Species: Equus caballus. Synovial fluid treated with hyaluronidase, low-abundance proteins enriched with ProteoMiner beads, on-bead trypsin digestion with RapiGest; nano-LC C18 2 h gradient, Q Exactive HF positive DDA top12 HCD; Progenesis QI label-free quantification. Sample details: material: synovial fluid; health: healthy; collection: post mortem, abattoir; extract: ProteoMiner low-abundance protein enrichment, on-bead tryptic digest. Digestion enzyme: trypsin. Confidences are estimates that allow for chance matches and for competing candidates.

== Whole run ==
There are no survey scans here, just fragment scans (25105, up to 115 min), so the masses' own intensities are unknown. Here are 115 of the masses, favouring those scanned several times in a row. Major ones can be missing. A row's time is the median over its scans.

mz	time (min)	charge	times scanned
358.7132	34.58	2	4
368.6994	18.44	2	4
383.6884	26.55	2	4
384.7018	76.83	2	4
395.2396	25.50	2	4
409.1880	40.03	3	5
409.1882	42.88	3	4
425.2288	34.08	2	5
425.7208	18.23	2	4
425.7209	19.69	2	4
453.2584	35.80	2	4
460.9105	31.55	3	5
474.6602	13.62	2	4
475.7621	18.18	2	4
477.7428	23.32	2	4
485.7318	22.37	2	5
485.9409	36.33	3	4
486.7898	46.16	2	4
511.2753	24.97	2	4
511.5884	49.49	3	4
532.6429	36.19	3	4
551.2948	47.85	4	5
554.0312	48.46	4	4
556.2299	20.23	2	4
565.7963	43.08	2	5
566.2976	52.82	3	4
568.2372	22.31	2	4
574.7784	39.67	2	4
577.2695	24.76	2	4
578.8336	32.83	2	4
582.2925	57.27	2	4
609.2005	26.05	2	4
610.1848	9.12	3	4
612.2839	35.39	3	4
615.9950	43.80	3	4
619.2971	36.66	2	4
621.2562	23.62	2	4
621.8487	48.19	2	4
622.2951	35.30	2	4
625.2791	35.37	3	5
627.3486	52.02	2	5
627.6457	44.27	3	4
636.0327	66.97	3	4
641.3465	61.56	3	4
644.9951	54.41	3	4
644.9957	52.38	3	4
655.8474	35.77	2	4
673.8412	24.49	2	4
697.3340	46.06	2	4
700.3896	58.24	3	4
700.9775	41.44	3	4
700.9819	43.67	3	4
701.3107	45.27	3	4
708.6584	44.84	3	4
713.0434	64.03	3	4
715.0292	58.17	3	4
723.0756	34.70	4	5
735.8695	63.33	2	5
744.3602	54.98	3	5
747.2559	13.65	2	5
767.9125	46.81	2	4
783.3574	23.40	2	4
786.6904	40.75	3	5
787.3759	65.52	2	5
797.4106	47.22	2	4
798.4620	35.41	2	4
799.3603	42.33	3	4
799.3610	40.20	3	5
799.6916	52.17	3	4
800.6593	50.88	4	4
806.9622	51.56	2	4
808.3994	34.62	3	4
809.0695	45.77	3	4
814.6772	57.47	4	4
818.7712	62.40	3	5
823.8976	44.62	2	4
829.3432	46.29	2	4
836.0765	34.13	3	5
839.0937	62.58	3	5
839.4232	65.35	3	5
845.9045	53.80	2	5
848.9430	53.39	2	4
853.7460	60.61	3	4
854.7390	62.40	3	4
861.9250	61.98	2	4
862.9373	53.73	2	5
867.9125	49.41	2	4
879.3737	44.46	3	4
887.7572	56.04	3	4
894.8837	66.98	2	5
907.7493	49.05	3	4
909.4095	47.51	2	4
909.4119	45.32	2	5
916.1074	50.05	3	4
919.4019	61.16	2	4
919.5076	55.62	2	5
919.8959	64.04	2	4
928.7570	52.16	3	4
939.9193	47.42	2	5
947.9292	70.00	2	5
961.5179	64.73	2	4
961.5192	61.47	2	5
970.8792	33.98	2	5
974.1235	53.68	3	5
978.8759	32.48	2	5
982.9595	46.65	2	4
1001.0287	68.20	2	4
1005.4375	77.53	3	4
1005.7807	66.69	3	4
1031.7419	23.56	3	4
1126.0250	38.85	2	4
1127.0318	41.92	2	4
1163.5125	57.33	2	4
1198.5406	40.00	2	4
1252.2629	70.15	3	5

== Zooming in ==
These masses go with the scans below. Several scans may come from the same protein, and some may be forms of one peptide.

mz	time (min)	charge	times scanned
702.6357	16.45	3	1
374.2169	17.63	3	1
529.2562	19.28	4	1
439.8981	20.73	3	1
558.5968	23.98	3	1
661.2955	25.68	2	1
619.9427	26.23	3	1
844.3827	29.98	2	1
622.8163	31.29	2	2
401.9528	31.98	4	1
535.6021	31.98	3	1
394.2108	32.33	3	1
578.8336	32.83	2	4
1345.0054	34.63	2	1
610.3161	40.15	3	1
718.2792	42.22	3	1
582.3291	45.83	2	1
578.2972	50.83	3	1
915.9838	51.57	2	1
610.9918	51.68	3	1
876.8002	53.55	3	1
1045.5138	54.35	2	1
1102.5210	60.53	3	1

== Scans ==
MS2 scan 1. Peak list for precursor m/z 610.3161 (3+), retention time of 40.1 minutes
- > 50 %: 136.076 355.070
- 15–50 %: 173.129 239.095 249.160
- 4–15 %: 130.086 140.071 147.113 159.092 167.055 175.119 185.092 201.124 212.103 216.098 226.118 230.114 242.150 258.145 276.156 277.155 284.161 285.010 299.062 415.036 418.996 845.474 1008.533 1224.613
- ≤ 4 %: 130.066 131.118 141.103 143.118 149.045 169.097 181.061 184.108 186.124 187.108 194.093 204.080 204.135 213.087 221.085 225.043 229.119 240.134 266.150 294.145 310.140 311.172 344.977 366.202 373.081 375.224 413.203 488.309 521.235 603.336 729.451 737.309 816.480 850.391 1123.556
Putative peptide: YLQTVTDYGK[Carbamidomethyl]DLVEK
Certainty: moderate
Could also be: nothing close
From: Apolipoprotein A-II (APOA2, P83704), if the peptide is right
Annotation: 147.113: y1 | 276.156: y2 | 375.224: y3 | 488.309: y4 | 603.336: y5 | 845.474: y7 | 1008.533: y8 | 1123.556: y9 | 1224.613: y10 | 277.155: b2 | 130.086: y1-NH3 | 258.145: y2-H2O | 249.160: a2 | 173.129: internal-TV-CO | 201.124: internal-TV | 212.103: internal-QT-H2O | 229.119: internal-DL | 230.114: internal-QT | 242.150: internal-LQ | 521.235: internal-DYGK[Carbamidomethyl] | 136.076: imm. Y

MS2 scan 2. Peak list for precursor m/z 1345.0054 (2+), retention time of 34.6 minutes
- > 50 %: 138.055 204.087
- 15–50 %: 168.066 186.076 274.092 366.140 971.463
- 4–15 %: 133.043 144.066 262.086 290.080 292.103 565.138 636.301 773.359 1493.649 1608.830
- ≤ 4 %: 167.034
Putative peptide: C[Carbamidomethyl]EC[Carbamidomethyl]DEGWSGDAC[Carbamidomethyl]QYPTHC[Carbamidomethyl]DLTK
Certainty: strong
Could also be: nothing close
From: Integrin beta-like protein 1 (ITGBL1, A0A9L0SZM1)
Annotation: 636.301: y5 | 773.359: y6 | 971.463: y8 | 1493.649: y12 | 290.080: b2 | 565.138: b4 | 133.043: a1 | 262.086: a2

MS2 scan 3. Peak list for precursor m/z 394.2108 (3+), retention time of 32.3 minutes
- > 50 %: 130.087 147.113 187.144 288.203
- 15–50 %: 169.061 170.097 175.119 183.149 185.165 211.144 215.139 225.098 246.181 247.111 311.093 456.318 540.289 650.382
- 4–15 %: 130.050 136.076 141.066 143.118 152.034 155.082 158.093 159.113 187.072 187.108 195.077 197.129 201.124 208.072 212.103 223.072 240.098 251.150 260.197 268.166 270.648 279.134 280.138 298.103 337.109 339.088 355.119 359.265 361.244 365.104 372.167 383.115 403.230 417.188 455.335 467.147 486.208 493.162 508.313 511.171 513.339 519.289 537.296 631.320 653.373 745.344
Putative peptide: TQEQLTPLVK with an aluminium ion in place of three protons (+23.958 Da); the site is not settled
Certainty: strong
Could also be: nothing close
From: Apolipoprotein A-II (APOA2, P83704)
Annotation: 147.113: y1 | 246.181: y2 | 359.265: y3 | 456.318: y4 | 540.289: y9 2+ | 383.115: b3 | 511.171: b4 | 130.087: y1-NH3 | 212.103: b2-H2O | 365.104: b3-H2O | 493.162: b4-H2O | 355.119: a3

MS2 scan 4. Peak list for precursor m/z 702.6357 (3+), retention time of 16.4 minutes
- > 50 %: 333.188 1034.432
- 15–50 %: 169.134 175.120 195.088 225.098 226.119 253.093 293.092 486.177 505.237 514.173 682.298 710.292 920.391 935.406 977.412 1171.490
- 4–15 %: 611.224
Putative peptide: TC[Carbamidomethyl]DHPVPQHGGPSC[Carbamidomethyl]AGDASR
Certainty: very strong
Could also be: nothing close
From: Complement factor properdin (CFP, F6SP74)
Annotation: 175.120: y1 | 333.188: y3 | 505.237: y5 | 920.391: y9 | 977.412: y10 | 1034.432: y11 | 1171.490: y12 | 514.173: b4 | 611.224: b5 | 710.292: b6 | 935.406: b8 | 486.177: a4 | 682.298: a6 | 195.088: internal-HG | 225.098: internal-DH-CO | 226.119: internal-PQ | 253.093: internal-DH

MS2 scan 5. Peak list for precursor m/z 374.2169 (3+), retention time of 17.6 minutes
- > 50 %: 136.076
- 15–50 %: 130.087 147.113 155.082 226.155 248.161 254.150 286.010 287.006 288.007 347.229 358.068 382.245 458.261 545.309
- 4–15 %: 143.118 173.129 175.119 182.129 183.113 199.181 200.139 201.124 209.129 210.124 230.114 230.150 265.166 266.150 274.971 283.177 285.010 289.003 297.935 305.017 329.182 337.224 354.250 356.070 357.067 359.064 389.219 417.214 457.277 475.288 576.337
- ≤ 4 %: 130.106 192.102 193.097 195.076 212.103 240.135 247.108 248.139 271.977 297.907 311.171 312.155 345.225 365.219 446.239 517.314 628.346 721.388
Putative peptide: KPGVYTQVTK
Certainty: very strong
Could also be: nothing close
From: Factor VII-activating protease (HABP2, A0A5F5PJC3)
Annotation: 147.113: y1 | 248.161: y2 | 347.229: y3 | 475.288: y4 | 576.337: y5 | 226.155: b2 | 283.177: b3 | 382.245: b4 | 545.309: b5 | 130.087: y1-NH3 | 230.150: y2-H2O | 457.277: y4-H2O | 458.261: y4-NH3 | 721.388: y6-H2O | 209.129: b2-NH3 | 265.166: b3-H2O | 266.150: b3-NH3 | 365.219: b4-NH3 | 183.113: b4-NH3 2+ | 628.346: b6-H2O | 354.250: a4 | 517.314: a5 | 155.082: internal-PG | 173.129: internal-VT-CO | 201.124: internal-VT | 212.103: internal-TQ-H2O | 230.114: internal-TQ | 254.150: internal-PGV | 311.171: internal-TQV-H2O | 329.182: internal-TQV | 417.214: internal-PGVY | 136.076: imm. Y

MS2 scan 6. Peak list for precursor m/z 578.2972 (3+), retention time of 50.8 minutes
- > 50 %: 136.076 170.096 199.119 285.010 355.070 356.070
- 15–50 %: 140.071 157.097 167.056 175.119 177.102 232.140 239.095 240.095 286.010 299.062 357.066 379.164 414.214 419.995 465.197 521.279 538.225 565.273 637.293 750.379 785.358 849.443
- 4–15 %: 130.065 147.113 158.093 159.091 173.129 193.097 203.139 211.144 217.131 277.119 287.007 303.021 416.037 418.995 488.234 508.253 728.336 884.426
Putative peptide: DLDHGVLVVGYGFEGR
Certainty: strong
Could also be: nothing close
From: Cathepsin V (CTSV, A0A3Q2H4E7)
Annotation: 175.119: y1 | 232.140: y2 | 508.253: y4 | 565.273: y5 | 728.336: y6 | 785.358: y7 | 884.426: y8 | 538.225: b5 | 637.293: b6 | 750.379: b7 | 849.443: b8 | 158.093: y1-NH3 | 136.076: imm. Y

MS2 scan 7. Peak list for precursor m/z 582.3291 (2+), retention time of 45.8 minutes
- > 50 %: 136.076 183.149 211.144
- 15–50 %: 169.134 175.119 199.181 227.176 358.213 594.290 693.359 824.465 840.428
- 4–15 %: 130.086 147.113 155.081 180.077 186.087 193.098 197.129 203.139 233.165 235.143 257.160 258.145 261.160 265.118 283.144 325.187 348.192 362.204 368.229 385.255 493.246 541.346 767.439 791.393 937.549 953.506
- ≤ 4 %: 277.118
Putative peptide: IPIFVTMSQK
Certainty: very strong
Could also be: nothing close
From: Transmembrane glycoprotein NMB (GPNMB, A0A3Q2KSV4)
Annotation: 147.113: y1 | 362.204: y3 | 493.246: y4 | 594.290: y5 | 693.359: y6 | 840.428: y7 | 953.506: y8 | 211.144: b2 | 130.086: y1-NH3 | 257.160: y2-H2O | 258.145: y2-NH3 | 183.149: a2 | 233.165: internal-IF-CO | 261.160: internal-IF | 348.192: internal-FVT | 358.213: internal-PIF

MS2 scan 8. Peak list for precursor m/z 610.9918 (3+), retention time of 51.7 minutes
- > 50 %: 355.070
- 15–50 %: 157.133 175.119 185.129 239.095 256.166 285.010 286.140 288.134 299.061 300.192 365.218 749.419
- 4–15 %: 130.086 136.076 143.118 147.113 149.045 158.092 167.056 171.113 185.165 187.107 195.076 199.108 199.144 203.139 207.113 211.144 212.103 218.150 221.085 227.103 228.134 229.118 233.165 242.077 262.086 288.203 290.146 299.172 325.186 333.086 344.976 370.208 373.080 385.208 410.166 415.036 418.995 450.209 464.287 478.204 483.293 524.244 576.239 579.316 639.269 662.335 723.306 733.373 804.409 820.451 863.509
Putative peptide: LAALNPESNTAGLDVFAK
Certainty: very strong
Could also be: nothing close
From: Chloride intracellular channel protein 1 (CLIC1, F6ZHQ5)
Annotation: 147.113: y1 | 218.150: y2 | 365.218: y3 | 464.287: y4 | 579.316: y5 | 749.419: y7 | 820.451: y8 | 185.129: b2 | 256.166: b3 | 483.293: b5 | 130.086: y1-NH3 | 157.133: a2 | 299.172: internal-ALN | 325.186: internal-LNP | 370.208: internal-AALN
Looks chimeric with: DGLVLFGNDDR/2 at m/z 610.80, with 175.119: y1 | 286.140: b3 | 290.146: y2 | 385.208: b4 | 576.239: y5 | 723.306: y6

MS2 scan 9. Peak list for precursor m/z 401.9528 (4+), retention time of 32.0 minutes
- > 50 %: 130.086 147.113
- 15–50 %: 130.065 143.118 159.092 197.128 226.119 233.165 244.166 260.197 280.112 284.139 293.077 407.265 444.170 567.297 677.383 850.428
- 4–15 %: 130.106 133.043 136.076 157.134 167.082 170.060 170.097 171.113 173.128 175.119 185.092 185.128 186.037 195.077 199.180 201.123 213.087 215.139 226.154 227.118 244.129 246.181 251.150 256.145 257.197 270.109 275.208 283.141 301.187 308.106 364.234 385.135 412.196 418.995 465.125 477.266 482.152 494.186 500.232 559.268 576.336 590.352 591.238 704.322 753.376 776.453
Putative peptide: NPDGDKKPWC[Carbamidomethyl]FIK
Certainty: very strong
Could also be: nothing close
From: Factor VII-activating protease (HABP2, A0A5F5PJC3)
Annotation: 147.113: y1 | 260.197: y2 | 407.265: y3 | 567.297: y4 | 753.376: y5 | 850.428: y6 | 130.086: y1-NH3 | 195.077: b2-NH3 | 482.152: b5-NH3 | 270.109: internal-PDG | 385.135: internal-PDGD | 444.170: internal-PWC[Carbamidomethyl] | 494.186: internal-WC[Carbamidomethyl]F | 591.238: internal-PWC[Carbamidomethyl]F | 704.322: internal-PWC[Carbamidomethyl]FI | 133.043: imm. C(cam) | 159.092: imm. W

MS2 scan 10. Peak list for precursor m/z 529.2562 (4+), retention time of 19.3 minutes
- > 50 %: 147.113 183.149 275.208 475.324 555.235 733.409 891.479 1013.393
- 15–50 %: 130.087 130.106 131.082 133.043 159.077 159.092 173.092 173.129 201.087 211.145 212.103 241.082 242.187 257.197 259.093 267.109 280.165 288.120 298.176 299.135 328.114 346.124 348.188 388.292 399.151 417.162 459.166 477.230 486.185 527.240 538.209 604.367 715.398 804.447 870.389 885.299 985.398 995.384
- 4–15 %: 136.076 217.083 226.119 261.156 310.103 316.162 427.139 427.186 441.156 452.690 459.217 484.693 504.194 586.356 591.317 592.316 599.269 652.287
Putative peptide: KC[Carbamidomethyl]EHPNSC[Carbamidomethyl]PLSAEESIKK
Certainty: very strong
Could also be: nothing close
From: Integrin beta-like protein 1 (ITGBL1, A0A9L0SZM1)
Annotation: 147.113: y1 | 275.208: y2 | 388.292: y3 | 475.324: y4 | 604.367: y5 | 733.409: y6 | 804.447: y7 | 891.479: y8 | 555.235: b4 | 652.287: b5 | 427.186: b7 2+ | 1013.393: b8 | 130.087: y1-NH3 | 257.197: y2-H2O | 586.356: y5-H2O | 715.398: y6-H2O | 538.209: b4-NH3 | 995.384: b8-H2O | 527.240: a4 | 985.398: a8 | 131.082: internal-SA-CO | 159.077: internal-SA | 173.092: internal-AE-CO | 183.149: internal-PL-CO | 201.087: internal-AE | 211.145: internal-PL | 212.103: internal-PN | 217.083: internal-ES | 241.082: internal-EE-H2O | 242.187: internal-IK | 259.093: internal-EE | 267.109: internal-EH | 280.165: internal-PLS-H2O | 288.120: internal-SAE | 298.176: internal-PLS | 299.135: internal-PNS | 328.114: internal-EES-H2O | 346.124: internal-EES | 417.162: internal-SAEE | 427.139: internal-C[Carbamidomethyl]EH | 459.166: internal-PNSC[Carbamidomethyl] | 133.043: imm. C(cam)

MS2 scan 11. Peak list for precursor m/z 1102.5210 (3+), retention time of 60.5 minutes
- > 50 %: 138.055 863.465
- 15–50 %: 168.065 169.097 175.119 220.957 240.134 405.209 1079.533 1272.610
Putative peptide: TVC[Carbamidomethyl]VYGHLDVQPAALEDGWDSEPFTLTER
Certainty: weak
Could also be: nothing close
From: Cytosolic non-specific dipeptidase (CNDP2, F7B5P1), if the peptide is right
Annotation: 175.119: y1 | 405.209: y3 | 863.465: y7 | 1079.533: y9 | 1272.610: b11 | 169.097: internal-PA | 240.134: internal-PAA

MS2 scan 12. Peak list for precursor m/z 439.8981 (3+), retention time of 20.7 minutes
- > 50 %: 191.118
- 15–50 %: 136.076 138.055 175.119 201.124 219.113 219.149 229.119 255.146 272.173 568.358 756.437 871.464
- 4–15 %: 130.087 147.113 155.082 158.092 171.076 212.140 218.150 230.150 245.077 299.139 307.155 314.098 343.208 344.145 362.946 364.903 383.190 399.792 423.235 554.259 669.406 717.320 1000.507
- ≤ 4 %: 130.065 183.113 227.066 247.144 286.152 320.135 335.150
Putative peptide: AFVEDSTKPAPR
Certainty: very strong
Could also be: nothing close
From: Olfactomedin like 1 (OLFML1, F6QLR9)
Annotation: 175.119: y1 | 272.173: y2 | 343.208: y3 | 568.358: y5 | 669.406: y6 | 756.437: y7 | 871.464: y8 | 1000.507: y9 | 219.113: b2 | 158.092: y1-NH3 | 255.146: y2-NH3 | 423.235: y4-NH3 | 191.118: a2 | 201.124: internal-VE-CO | 212.140: internal-TK-H2O | 219.149: internal-FV-CO | 227.066: internal-ED-H2O | 229.119: internal-VE | 230.150: internal-TK | 245.077: internal-ED | 247.144: internal-FV | 344.145: internal-VED

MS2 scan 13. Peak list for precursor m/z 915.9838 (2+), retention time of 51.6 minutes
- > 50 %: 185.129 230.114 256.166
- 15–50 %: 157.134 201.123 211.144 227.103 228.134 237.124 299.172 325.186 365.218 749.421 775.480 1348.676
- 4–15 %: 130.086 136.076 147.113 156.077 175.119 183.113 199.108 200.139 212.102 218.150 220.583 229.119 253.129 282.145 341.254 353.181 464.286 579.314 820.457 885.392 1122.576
The same neutral mass as scan 8, at another charge and at about the same time. Shared peaks include that scan's b3, y1, y2, y3, y4, y5, y7 and y8.
Putative peptide: LAALNPESNTAGLDVFAK
Certainty: very strong
Could also be: nothing close
From: Chloride intracellular channel protein 1 (CLIC1, F6ZHQ5)
Annotation: 147.113: y1 | 218.150: y2 | 365.218: y3 | 464.286: y4 | 579.314: y5 | 749.421: y7 | 820.457: y8 | 1122.576: y11 | 1348.676: y13 | 185.129: b2 | 256.166: b3 | 130.086: y1-NH3 | 200.139: y2-H2O | 201.123: y2-NH3 | 157.134: a2 | 199.108: internal-PE-CO | 212.102: internal-NP | 227.103: internal-PE | 228.134: internal-LN | 229.119: internal-LD | 230.114: internal-TAG | 299.172: internal-ALN | 325.186: internal-LNP

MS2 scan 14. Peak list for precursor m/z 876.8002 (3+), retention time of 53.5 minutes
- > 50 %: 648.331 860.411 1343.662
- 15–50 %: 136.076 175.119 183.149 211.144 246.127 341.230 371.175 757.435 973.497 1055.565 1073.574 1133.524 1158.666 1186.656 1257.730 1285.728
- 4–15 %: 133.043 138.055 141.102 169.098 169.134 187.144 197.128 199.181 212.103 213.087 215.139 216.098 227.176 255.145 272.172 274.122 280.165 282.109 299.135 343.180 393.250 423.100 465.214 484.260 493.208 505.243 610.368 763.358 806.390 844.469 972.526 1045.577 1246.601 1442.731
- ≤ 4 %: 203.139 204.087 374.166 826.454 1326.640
Putative peptide: LARPATFSQTIVPIC[Carbamidomethyl]LPDSGLSER
Certainty: very strong
Could also be: nothing close
From: Vitamin K-dependent protein C (PROC, A0A3Q2HDL4)
Annotation: 175.119: y1 | 648.331: y6 | 763.358: y7 | 860.411: y8 | 973.497: y9 | 1133.524: y10 | 1246.601: y11 | 1343.662: y12 | 1442.731: y13 | 341.230: b3 | 610.368: b6 | 757.435: b7 | 844.469: b8 | 972.526: b9 | 1073.574: b10 | 1186.656: b11 | 1285.728: b12 | 374.166: y3-NH3 | 1326.640: y12-NH3 | 826.454: b8-H2O | 1055.565: b10-H2O | 1045.577: a10 | 1158.666: a11 | 1257.730: a12 | 141.102: internal-PA-CO | 169.098: internal-PA | 169.134: internal-VP-CO | 183.149: internal-PI-CO | 187.144: internal-TI-CO | 197.128: internal-VP | 211.144: internal-PI | 213.087: internal-PD | 215.139: internal-TI | 216.098: internal-SQ | 246.127: internal-IC[Carbamidomethyl]-CO | 274.122: internal-IC[Carbamidomethyl] | 371.175: internal-PIC[Carbamidomethyl] | 484.260: internal-PIC[Carbamidomethyl]L | 133.043: imm. C(cam)

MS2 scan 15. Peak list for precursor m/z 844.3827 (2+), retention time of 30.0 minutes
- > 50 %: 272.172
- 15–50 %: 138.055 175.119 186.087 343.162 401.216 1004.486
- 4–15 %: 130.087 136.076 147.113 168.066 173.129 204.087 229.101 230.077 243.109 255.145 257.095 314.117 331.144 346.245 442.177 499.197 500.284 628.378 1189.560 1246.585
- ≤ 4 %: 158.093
Putative peptide: C[Pyro-carbamidomethyl]IGQGGQC[Carbamidomethyl]SEKVEPR
Certainty: moderate
Could also be: nothing close
From: Complement factor properdin (CFP, F6SP74), if the peptide is right
Annotation: 175.119: y1 | 272.172: y2 | 401.216: y3 | 500.284: y4 | 628.378: y5 | 1004.486: y8 | 1189.560: y10 | 1246.585: y11 | 257.095: b2 | 314.117: b3 | 442.177: b4 | 499.197: b5 | 158.093: y1-NH3 | 255.145: y2-NH3 | 229.101: a2 | 186.087: internal-GQ | 243.109: internal-GQG

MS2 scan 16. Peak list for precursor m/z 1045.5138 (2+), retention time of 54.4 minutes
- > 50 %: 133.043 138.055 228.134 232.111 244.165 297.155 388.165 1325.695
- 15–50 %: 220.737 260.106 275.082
Putative peptide: INC[Carbamidomethyl]VYDPLGTINEEDLPK
Certainty: weak
Could also be: nothing close
From: Olfactomedin like 1 (OLFML1, F6QLR9), if the peptide is right
Annotation: 244.165: y2 | 1325.695: y12 | 228.134: b2 | 388.165: b3 | 232.111: internal-C[Carbamidomethyl]V-CO | 260.106: internal-C[Carbamidomethyl]V | 275.082: internal-NC[Carbamidomethyl] | 133.043: imm. C(cam)

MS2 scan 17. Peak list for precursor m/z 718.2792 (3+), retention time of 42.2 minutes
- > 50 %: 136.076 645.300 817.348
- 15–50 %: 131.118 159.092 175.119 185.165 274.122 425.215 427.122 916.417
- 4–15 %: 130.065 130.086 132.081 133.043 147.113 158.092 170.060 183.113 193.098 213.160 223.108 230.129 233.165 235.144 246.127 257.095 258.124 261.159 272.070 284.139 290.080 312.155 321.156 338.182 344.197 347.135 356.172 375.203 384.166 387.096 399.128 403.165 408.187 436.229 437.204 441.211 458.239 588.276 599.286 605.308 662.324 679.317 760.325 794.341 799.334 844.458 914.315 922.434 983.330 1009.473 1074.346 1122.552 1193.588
Putative peptide: LC[Carbamidomethyl]EIGSDDC[Carbamidomethyl]YVGDGYSYR plus an aluminium ion in place of three protons (+23.958 Da), site not determined
Certainty: strong
Could also be: nothing close
From: Factor VII-activating protease (HABP2, A0A5F5PJC3)
Annotation: 175.119: y1 | 338.182: y2 | 425.215: y3 | 588.276: y4 | 645.300: y5 | 760.325: y6 | 817.348: y7 | 916.417: y8 | 274.122: b2 | 427.122: b3 | 914.315: b8 | 1074.346: b9 | 158.092: y1-NH3 | 321.156: y2-NH3 | 408.187: y3-NH3 | 799.334: y7-H2O | 246.127: a2 | 399.128: a3 | 133.043: imm. C(cam) | 136.076: imm. Y

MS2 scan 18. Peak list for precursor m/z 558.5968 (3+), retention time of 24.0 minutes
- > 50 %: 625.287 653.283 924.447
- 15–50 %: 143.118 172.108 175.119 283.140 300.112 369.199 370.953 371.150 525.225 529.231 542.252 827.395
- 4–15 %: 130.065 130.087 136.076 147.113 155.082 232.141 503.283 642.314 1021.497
Putative peptide: C[Pyro-carbamidomethyl]RAPGQPPGGALC[Carbamidomethyl]HGR
Certainty: moderate
Could also be: nothing close
From: Integrin beta-like protein 1 (ITGBL1, A0A9L0SZM1), if the peptide is right
Annotation: 175.119: y1 | 232.141: y2 | 369.199: y3 | 529.231: y4 | 642.314: y5 | 827.395: y8 | 924.447: y9 | 1021.497: y10 | 300.112: b2 | 371.150: b3 | 525.225: b5 | 653.283: b6 | 625.287: y5-NH3 | 155.082: internal-PG | 283.140: internal-PGQ

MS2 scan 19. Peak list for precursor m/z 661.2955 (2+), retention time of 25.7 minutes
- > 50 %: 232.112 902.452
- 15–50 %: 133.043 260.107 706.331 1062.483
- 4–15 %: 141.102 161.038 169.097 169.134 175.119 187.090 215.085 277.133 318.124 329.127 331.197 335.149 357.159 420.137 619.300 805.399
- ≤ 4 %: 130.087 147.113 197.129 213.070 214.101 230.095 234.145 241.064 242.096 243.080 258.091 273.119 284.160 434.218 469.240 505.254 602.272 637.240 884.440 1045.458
Putative peptide: C[Carbamidomethyl]VC[Carbamidomethyl]PVSNAVC[Carbamidomethyl]R
Certainty: very strong
Could also be: nothing close
From: EGF-containing fibulin-like extracellular matrix protein 1 (EFEMP1, F6PVG3)
Annotation: 175.119: y1 | 335.149: y2 | 434.218: y3 | 505.254: y4 | 619.300: y5 | 706.331: y6 | 805.399: y7 | 902.452: y8 | 1062.483: y9 | 260.107: b2 | 420.137: b3 | 318.124: y2-NH3 | 602.272: y5-NH3 | 884.440: y8-H2O | 1045.458: y9-NH3 | 242.096: b2-H2O | 133.043: a1 | 232.112: a2 | 169.134: internal-PV-CO | 197.129: internal-PV | 230.095: internal-C[Carbamidomethyl]P-CO | 258.091: internal-C[Carbamidomethyl]P | 273.119: internal-SNA | 284.160: internal-PVS | 357.159: internal-VC[Carbamidomethyl]P | 469.240: internal-PVSNA

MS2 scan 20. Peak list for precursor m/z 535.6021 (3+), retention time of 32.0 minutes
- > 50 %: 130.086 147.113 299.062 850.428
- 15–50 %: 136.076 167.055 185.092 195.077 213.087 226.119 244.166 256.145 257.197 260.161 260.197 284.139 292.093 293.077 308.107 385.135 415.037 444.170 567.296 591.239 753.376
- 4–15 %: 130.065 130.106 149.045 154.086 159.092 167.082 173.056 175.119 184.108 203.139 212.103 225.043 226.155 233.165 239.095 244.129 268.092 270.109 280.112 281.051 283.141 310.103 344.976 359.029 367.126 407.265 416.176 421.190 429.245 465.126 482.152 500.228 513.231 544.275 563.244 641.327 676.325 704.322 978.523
Same neutral mass as scan 9, at another charge and at about the same time. Shared peaks include that scan's y1, y2, y3, y4, y5 and y6.
Putative peptide: NPDGDKKPWC[Carbamidomethyl]FIK
Certainty: very strong
Could also be: nothing close
From: Factor VII-activating protease (HABP2, A0A5F5PJC3)
Annotation: 147.113: y1 | 260.197: y2 | 407.265: y3 | 567.296: y4 | 753.376: y5 | 850.428: y6 | 978.523: y7 | 212.103: b2 | 130.086: y1-NH3 | 195.077: b2-NH3 | 310.103: b3-NH3 | 367.126: b4-NH3 | 482.152: b5-NH3 | 184.108: a2 | 270.109: internal-PDG | 385.135: internal-PDGD | 416.176: internal-DGDK | 421.190: internal-C[Carbamidomethyl]FI | 429.245: internal-GDKK | 444.170: internal-PWC[Carbamidomethyl] | 513.231: internal-PDGDK | 591.239: internal-PWC[Carbamidomethyl]F | 641.327: internal-PDGDKK | 704.322: internal-PWC[Carbamidomethyl]FI | 159.092: imm. W

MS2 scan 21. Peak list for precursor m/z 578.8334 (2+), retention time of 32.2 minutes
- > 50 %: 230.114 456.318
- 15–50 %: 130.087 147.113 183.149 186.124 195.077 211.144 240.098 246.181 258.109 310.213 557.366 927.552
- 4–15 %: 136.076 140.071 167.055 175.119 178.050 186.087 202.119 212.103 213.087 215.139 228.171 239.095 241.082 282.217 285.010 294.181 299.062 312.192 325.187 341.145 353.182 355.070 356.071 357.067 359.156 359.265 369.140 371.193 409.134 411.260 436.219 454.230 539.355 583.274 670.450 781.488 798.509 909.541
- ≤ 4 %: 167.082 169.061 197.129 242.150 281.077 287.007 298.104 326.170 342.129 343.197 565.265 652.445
Relative to scan 3, the neutral mass is about 23.96 Da lighter. Shared peaks include scan 3's y1, y2, y3 and y4. Moved by the same mass: that scan's b3 to 359.156.
Putative peptide: TQEQLTPLVK
Certainty: very strong
Could also be: nothing close
From: Apolipoprotein A-II (APOA2, P83704)
Annotation: 147.113: y1 | 246.181: y2 | 359.265: y3 | 456.318: y4 | 557.366: y5 | 670.450: y6 | 798.509: y7 | 927.552: y8 | 230.114: b2 | 359.156: b3 | 130.087: y1-NH3 | 228.171: y2-H2O | 539.355: y5-H2O | 652.445: y6-H2O | 781.488: y7-NH3 | 909.541: y8-H2O | 212.103: b2-H2O | 213.087: b2-NH3 | 341.145: b3-H2O | 342.129: b3-NH3 | 583.274: b5-NH3 | 202.119: a2 | 183.149: internal-PL-CO | 197.129: internal-LT-H2O | 211.144: internal-PL | 215.139: internal-LT | 240.098: internal-QE-H2O | 242.150: internal-QL | 258.109: internal-QE | 294.181: internal-LTP-H2O | 310.213: internal-PLV | 312.192: internal-LTP | 325.187: internal-QLT-H2O | 343.197: internal-QLT | 353.182: internal-EQL-H2O | 371.193: internal-EQL | 411.260: internal-TPLV

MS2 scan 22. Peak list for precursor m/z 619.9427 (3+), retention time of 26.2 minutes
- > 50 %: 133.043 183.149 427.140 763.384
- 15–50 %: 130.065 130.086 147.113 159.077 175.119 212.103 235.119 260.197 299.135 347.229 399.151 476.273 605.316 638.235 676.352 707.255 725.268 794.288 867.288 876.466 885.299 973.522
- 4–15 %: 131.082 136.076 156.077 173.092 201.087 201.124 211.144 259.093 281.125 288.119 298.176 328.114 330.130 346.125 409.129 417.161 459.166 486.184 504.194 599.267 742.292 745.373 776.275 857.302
Putative peptide: C[Carbamidomethyl]EHPNSC[Carbamidomethyl]PLSAEESIK
Certainty: very strong
Could also be: nothing close
From: Integrin beta-like protein 1 (ITGBL1, A0A9L0SZM1)
Annotation: 147.113: y1 | 260.197: y2 | 347.229: y3 | 476.273: y4 | 605.316: y5 | 676.352: y6 | 763.384: y7 | 876.466: y8 | 973.522: y9 | 427.140: b3 | 638.235: b5 | 725.268: b6 | 885.299: b7 | 130.086: y1-NH3 | 745.373: y7-H2O | 409.129: b3-H2O | 707.255: b6-H2O | 867.288: b7-H2O | 133.043: a1 | 857.302: a7 | 131.082: internal-SA-CO | 159.077: internal-SA | 173.092: internal-AE-CO | 183.149: internal-PL-CO | 201.087: internal-AE | 201.124: internal-LS | 211.144: internal-PL | 212.103: internal-PN | 235.119: internal-HP | 259.093: internal-EE | 281.125: internal-PNS-H2O | 288.119: internal-SAE | 298.176: internal-PLS | 299.135: internal-PNS | 328.114: internal-EES-H2O | 330.130: internal-AEE | 346.125: internal-EES | 417.161: internal-SAEE | 459.166: internal-PNSC[Carbamidomethyl]

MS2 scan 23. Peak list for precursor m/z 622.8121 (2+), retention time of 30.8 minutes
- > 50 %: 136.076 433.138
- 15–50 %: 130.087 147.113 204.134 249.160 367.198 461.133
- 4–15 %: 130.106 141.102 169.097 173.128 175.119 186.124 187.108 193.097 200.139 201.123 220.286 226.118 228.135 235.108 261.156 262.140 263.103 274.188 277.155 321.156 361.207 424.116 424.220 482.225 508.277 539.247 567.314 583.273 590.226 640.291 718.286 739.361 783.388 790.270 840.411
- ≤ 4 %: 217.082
Putative peptide: YLQTVTD[Carbamidomethyl]YGK
Certainty: very weak
Could also be: [Carbamidomethyl]-YLQTVTDYGK, very weak; YLQTVTDYGK[Carbamidomethyl], very weak
Localization is not certain.
From: Apolipoprotein A-II (APOA2, P83704), if the peptide is right
Annotation, assuming the first: 147.113: y1 | 204.134: y2 | 367.198: y3 | 539.247: y4 | 640.291: y5 | 739.361: y6 | 840.411: y7 | 277.155: b2 | 130.087: y1-NH3 | 186.124: y2-H2O | 187.108: y2-NH3 | 249.160: a2 | 173.128: internal-TV-CO | 201.123: internal-TV | 136.076: imm. Y

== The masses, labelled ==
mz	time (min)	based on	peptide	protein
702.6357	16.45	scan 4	TC[Carbamidomethyl]DHPVPQHGGPSC[Carbamidomethyl]AGDASR	CFP
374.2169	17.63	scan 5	KPGVYTQVTK	HABP2
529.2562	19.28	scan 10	KC[Carbamidomethyl]EHPNSC[Carbamidomethyl]PLSAEESIKK	ITGBL1
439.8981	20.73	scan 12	AFVEDSTKPAPR	OLFML1
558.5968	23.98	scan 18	C[Pyro-carbamidomethyl]RAPGQPPGGALC[Carbamidomethyl]HGR (uncertain)	ITGBL1, if the peptide is right
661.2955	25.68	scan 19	C[Carbamidomethyl]VC[Carbamidomethyl]PVSNAVC[Carbamidomethyl]R	EFEMP1
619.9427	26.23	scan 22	C[Carbamidomethyl]EHPNSC[Carbamidomethyl]PLSAEESIK	ITGBL1
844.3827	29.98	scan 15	C[Pyro-carbamidomethyl]IGQGGQC[Carbamidomethyl]SEKVEPR (uncertain)	CFP, if the peptide is right
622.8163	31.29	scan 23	YLQTVTD[Carbamidomethyl]YGK (only a guess)	APOA2, if the peptide is right
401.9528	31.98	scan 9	NPDGDKKPWC[Carbamidomethyl]FIK	HABP2
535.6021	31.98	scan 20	NPDGDKKPWC[Carbamidomethyl]FIK	HABP2
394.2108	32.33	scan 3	TQEQLTPLVK with an aluminium ion in place of three protons (+23.958 Da); the site is not settled	APOA2
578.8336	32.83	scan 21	TQEQLTPLVK	APOA2
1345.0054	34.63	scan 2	C[Carbamidomethyl]EC[Carbamidomethyl]DEGWSGDAC[Carbamidomethyl]QYPTHC[Carbamidomethyl]DLTK	ITGBL1
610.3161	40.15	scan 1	YLQTVTDYGK[Carbamidomethyl]DLVEK (uncertain)	APOA2, if the peptide is right
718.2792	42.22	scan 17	LC[Carbamidomethyl]EIGSDDC[Carbamidomethyl]YVGDGYSYR + an aluminium ion in place of three protons (+23.958 Da) (site open)	HABP2
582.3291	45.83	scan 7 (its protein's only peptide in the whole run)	IPIFVTMSQK	GPNMB (rests on one peptide)
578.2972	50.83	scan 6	DLDHGVLVVGYGFEGR	CTSV
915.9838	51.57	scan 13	LAALNPESNTAGLDVFAK	CLIC1
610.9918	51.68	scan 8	LAALNPESNTAGLDVFAK	CLIC1
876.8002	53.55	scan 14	LARPATFSQTIVPIC[Carbamidomethyl]LPDSGLSER	PROC
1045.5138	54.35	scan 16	INC[Carbamidomethyl]VYDPLGTINEEDLPK (uncertain)	OLFML1, if the peptide is right
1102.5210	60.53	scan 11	TVC[Carbamidomethyl]VYGHLDVQPAALEDGWDSEPFTLTER (uncertain)	CNDP2, if the peptide is right

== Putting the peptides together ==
- Scans 2, 10 and 22: 3 peptides of Integrin beta-like protein 1 (ITGBL1, A0A9L0SZM1). These scans cover residues 115-136 and 309-326 of its 494 residues. Scan 18 may belong here too.
- Scans 5, 9, 17 and 20: 3 peptides of Factor VII-activating protease (HABP2, A0A5F5PJC3). These scans cover residues 145-162, 207-219 and 495-504 of its 519 residues.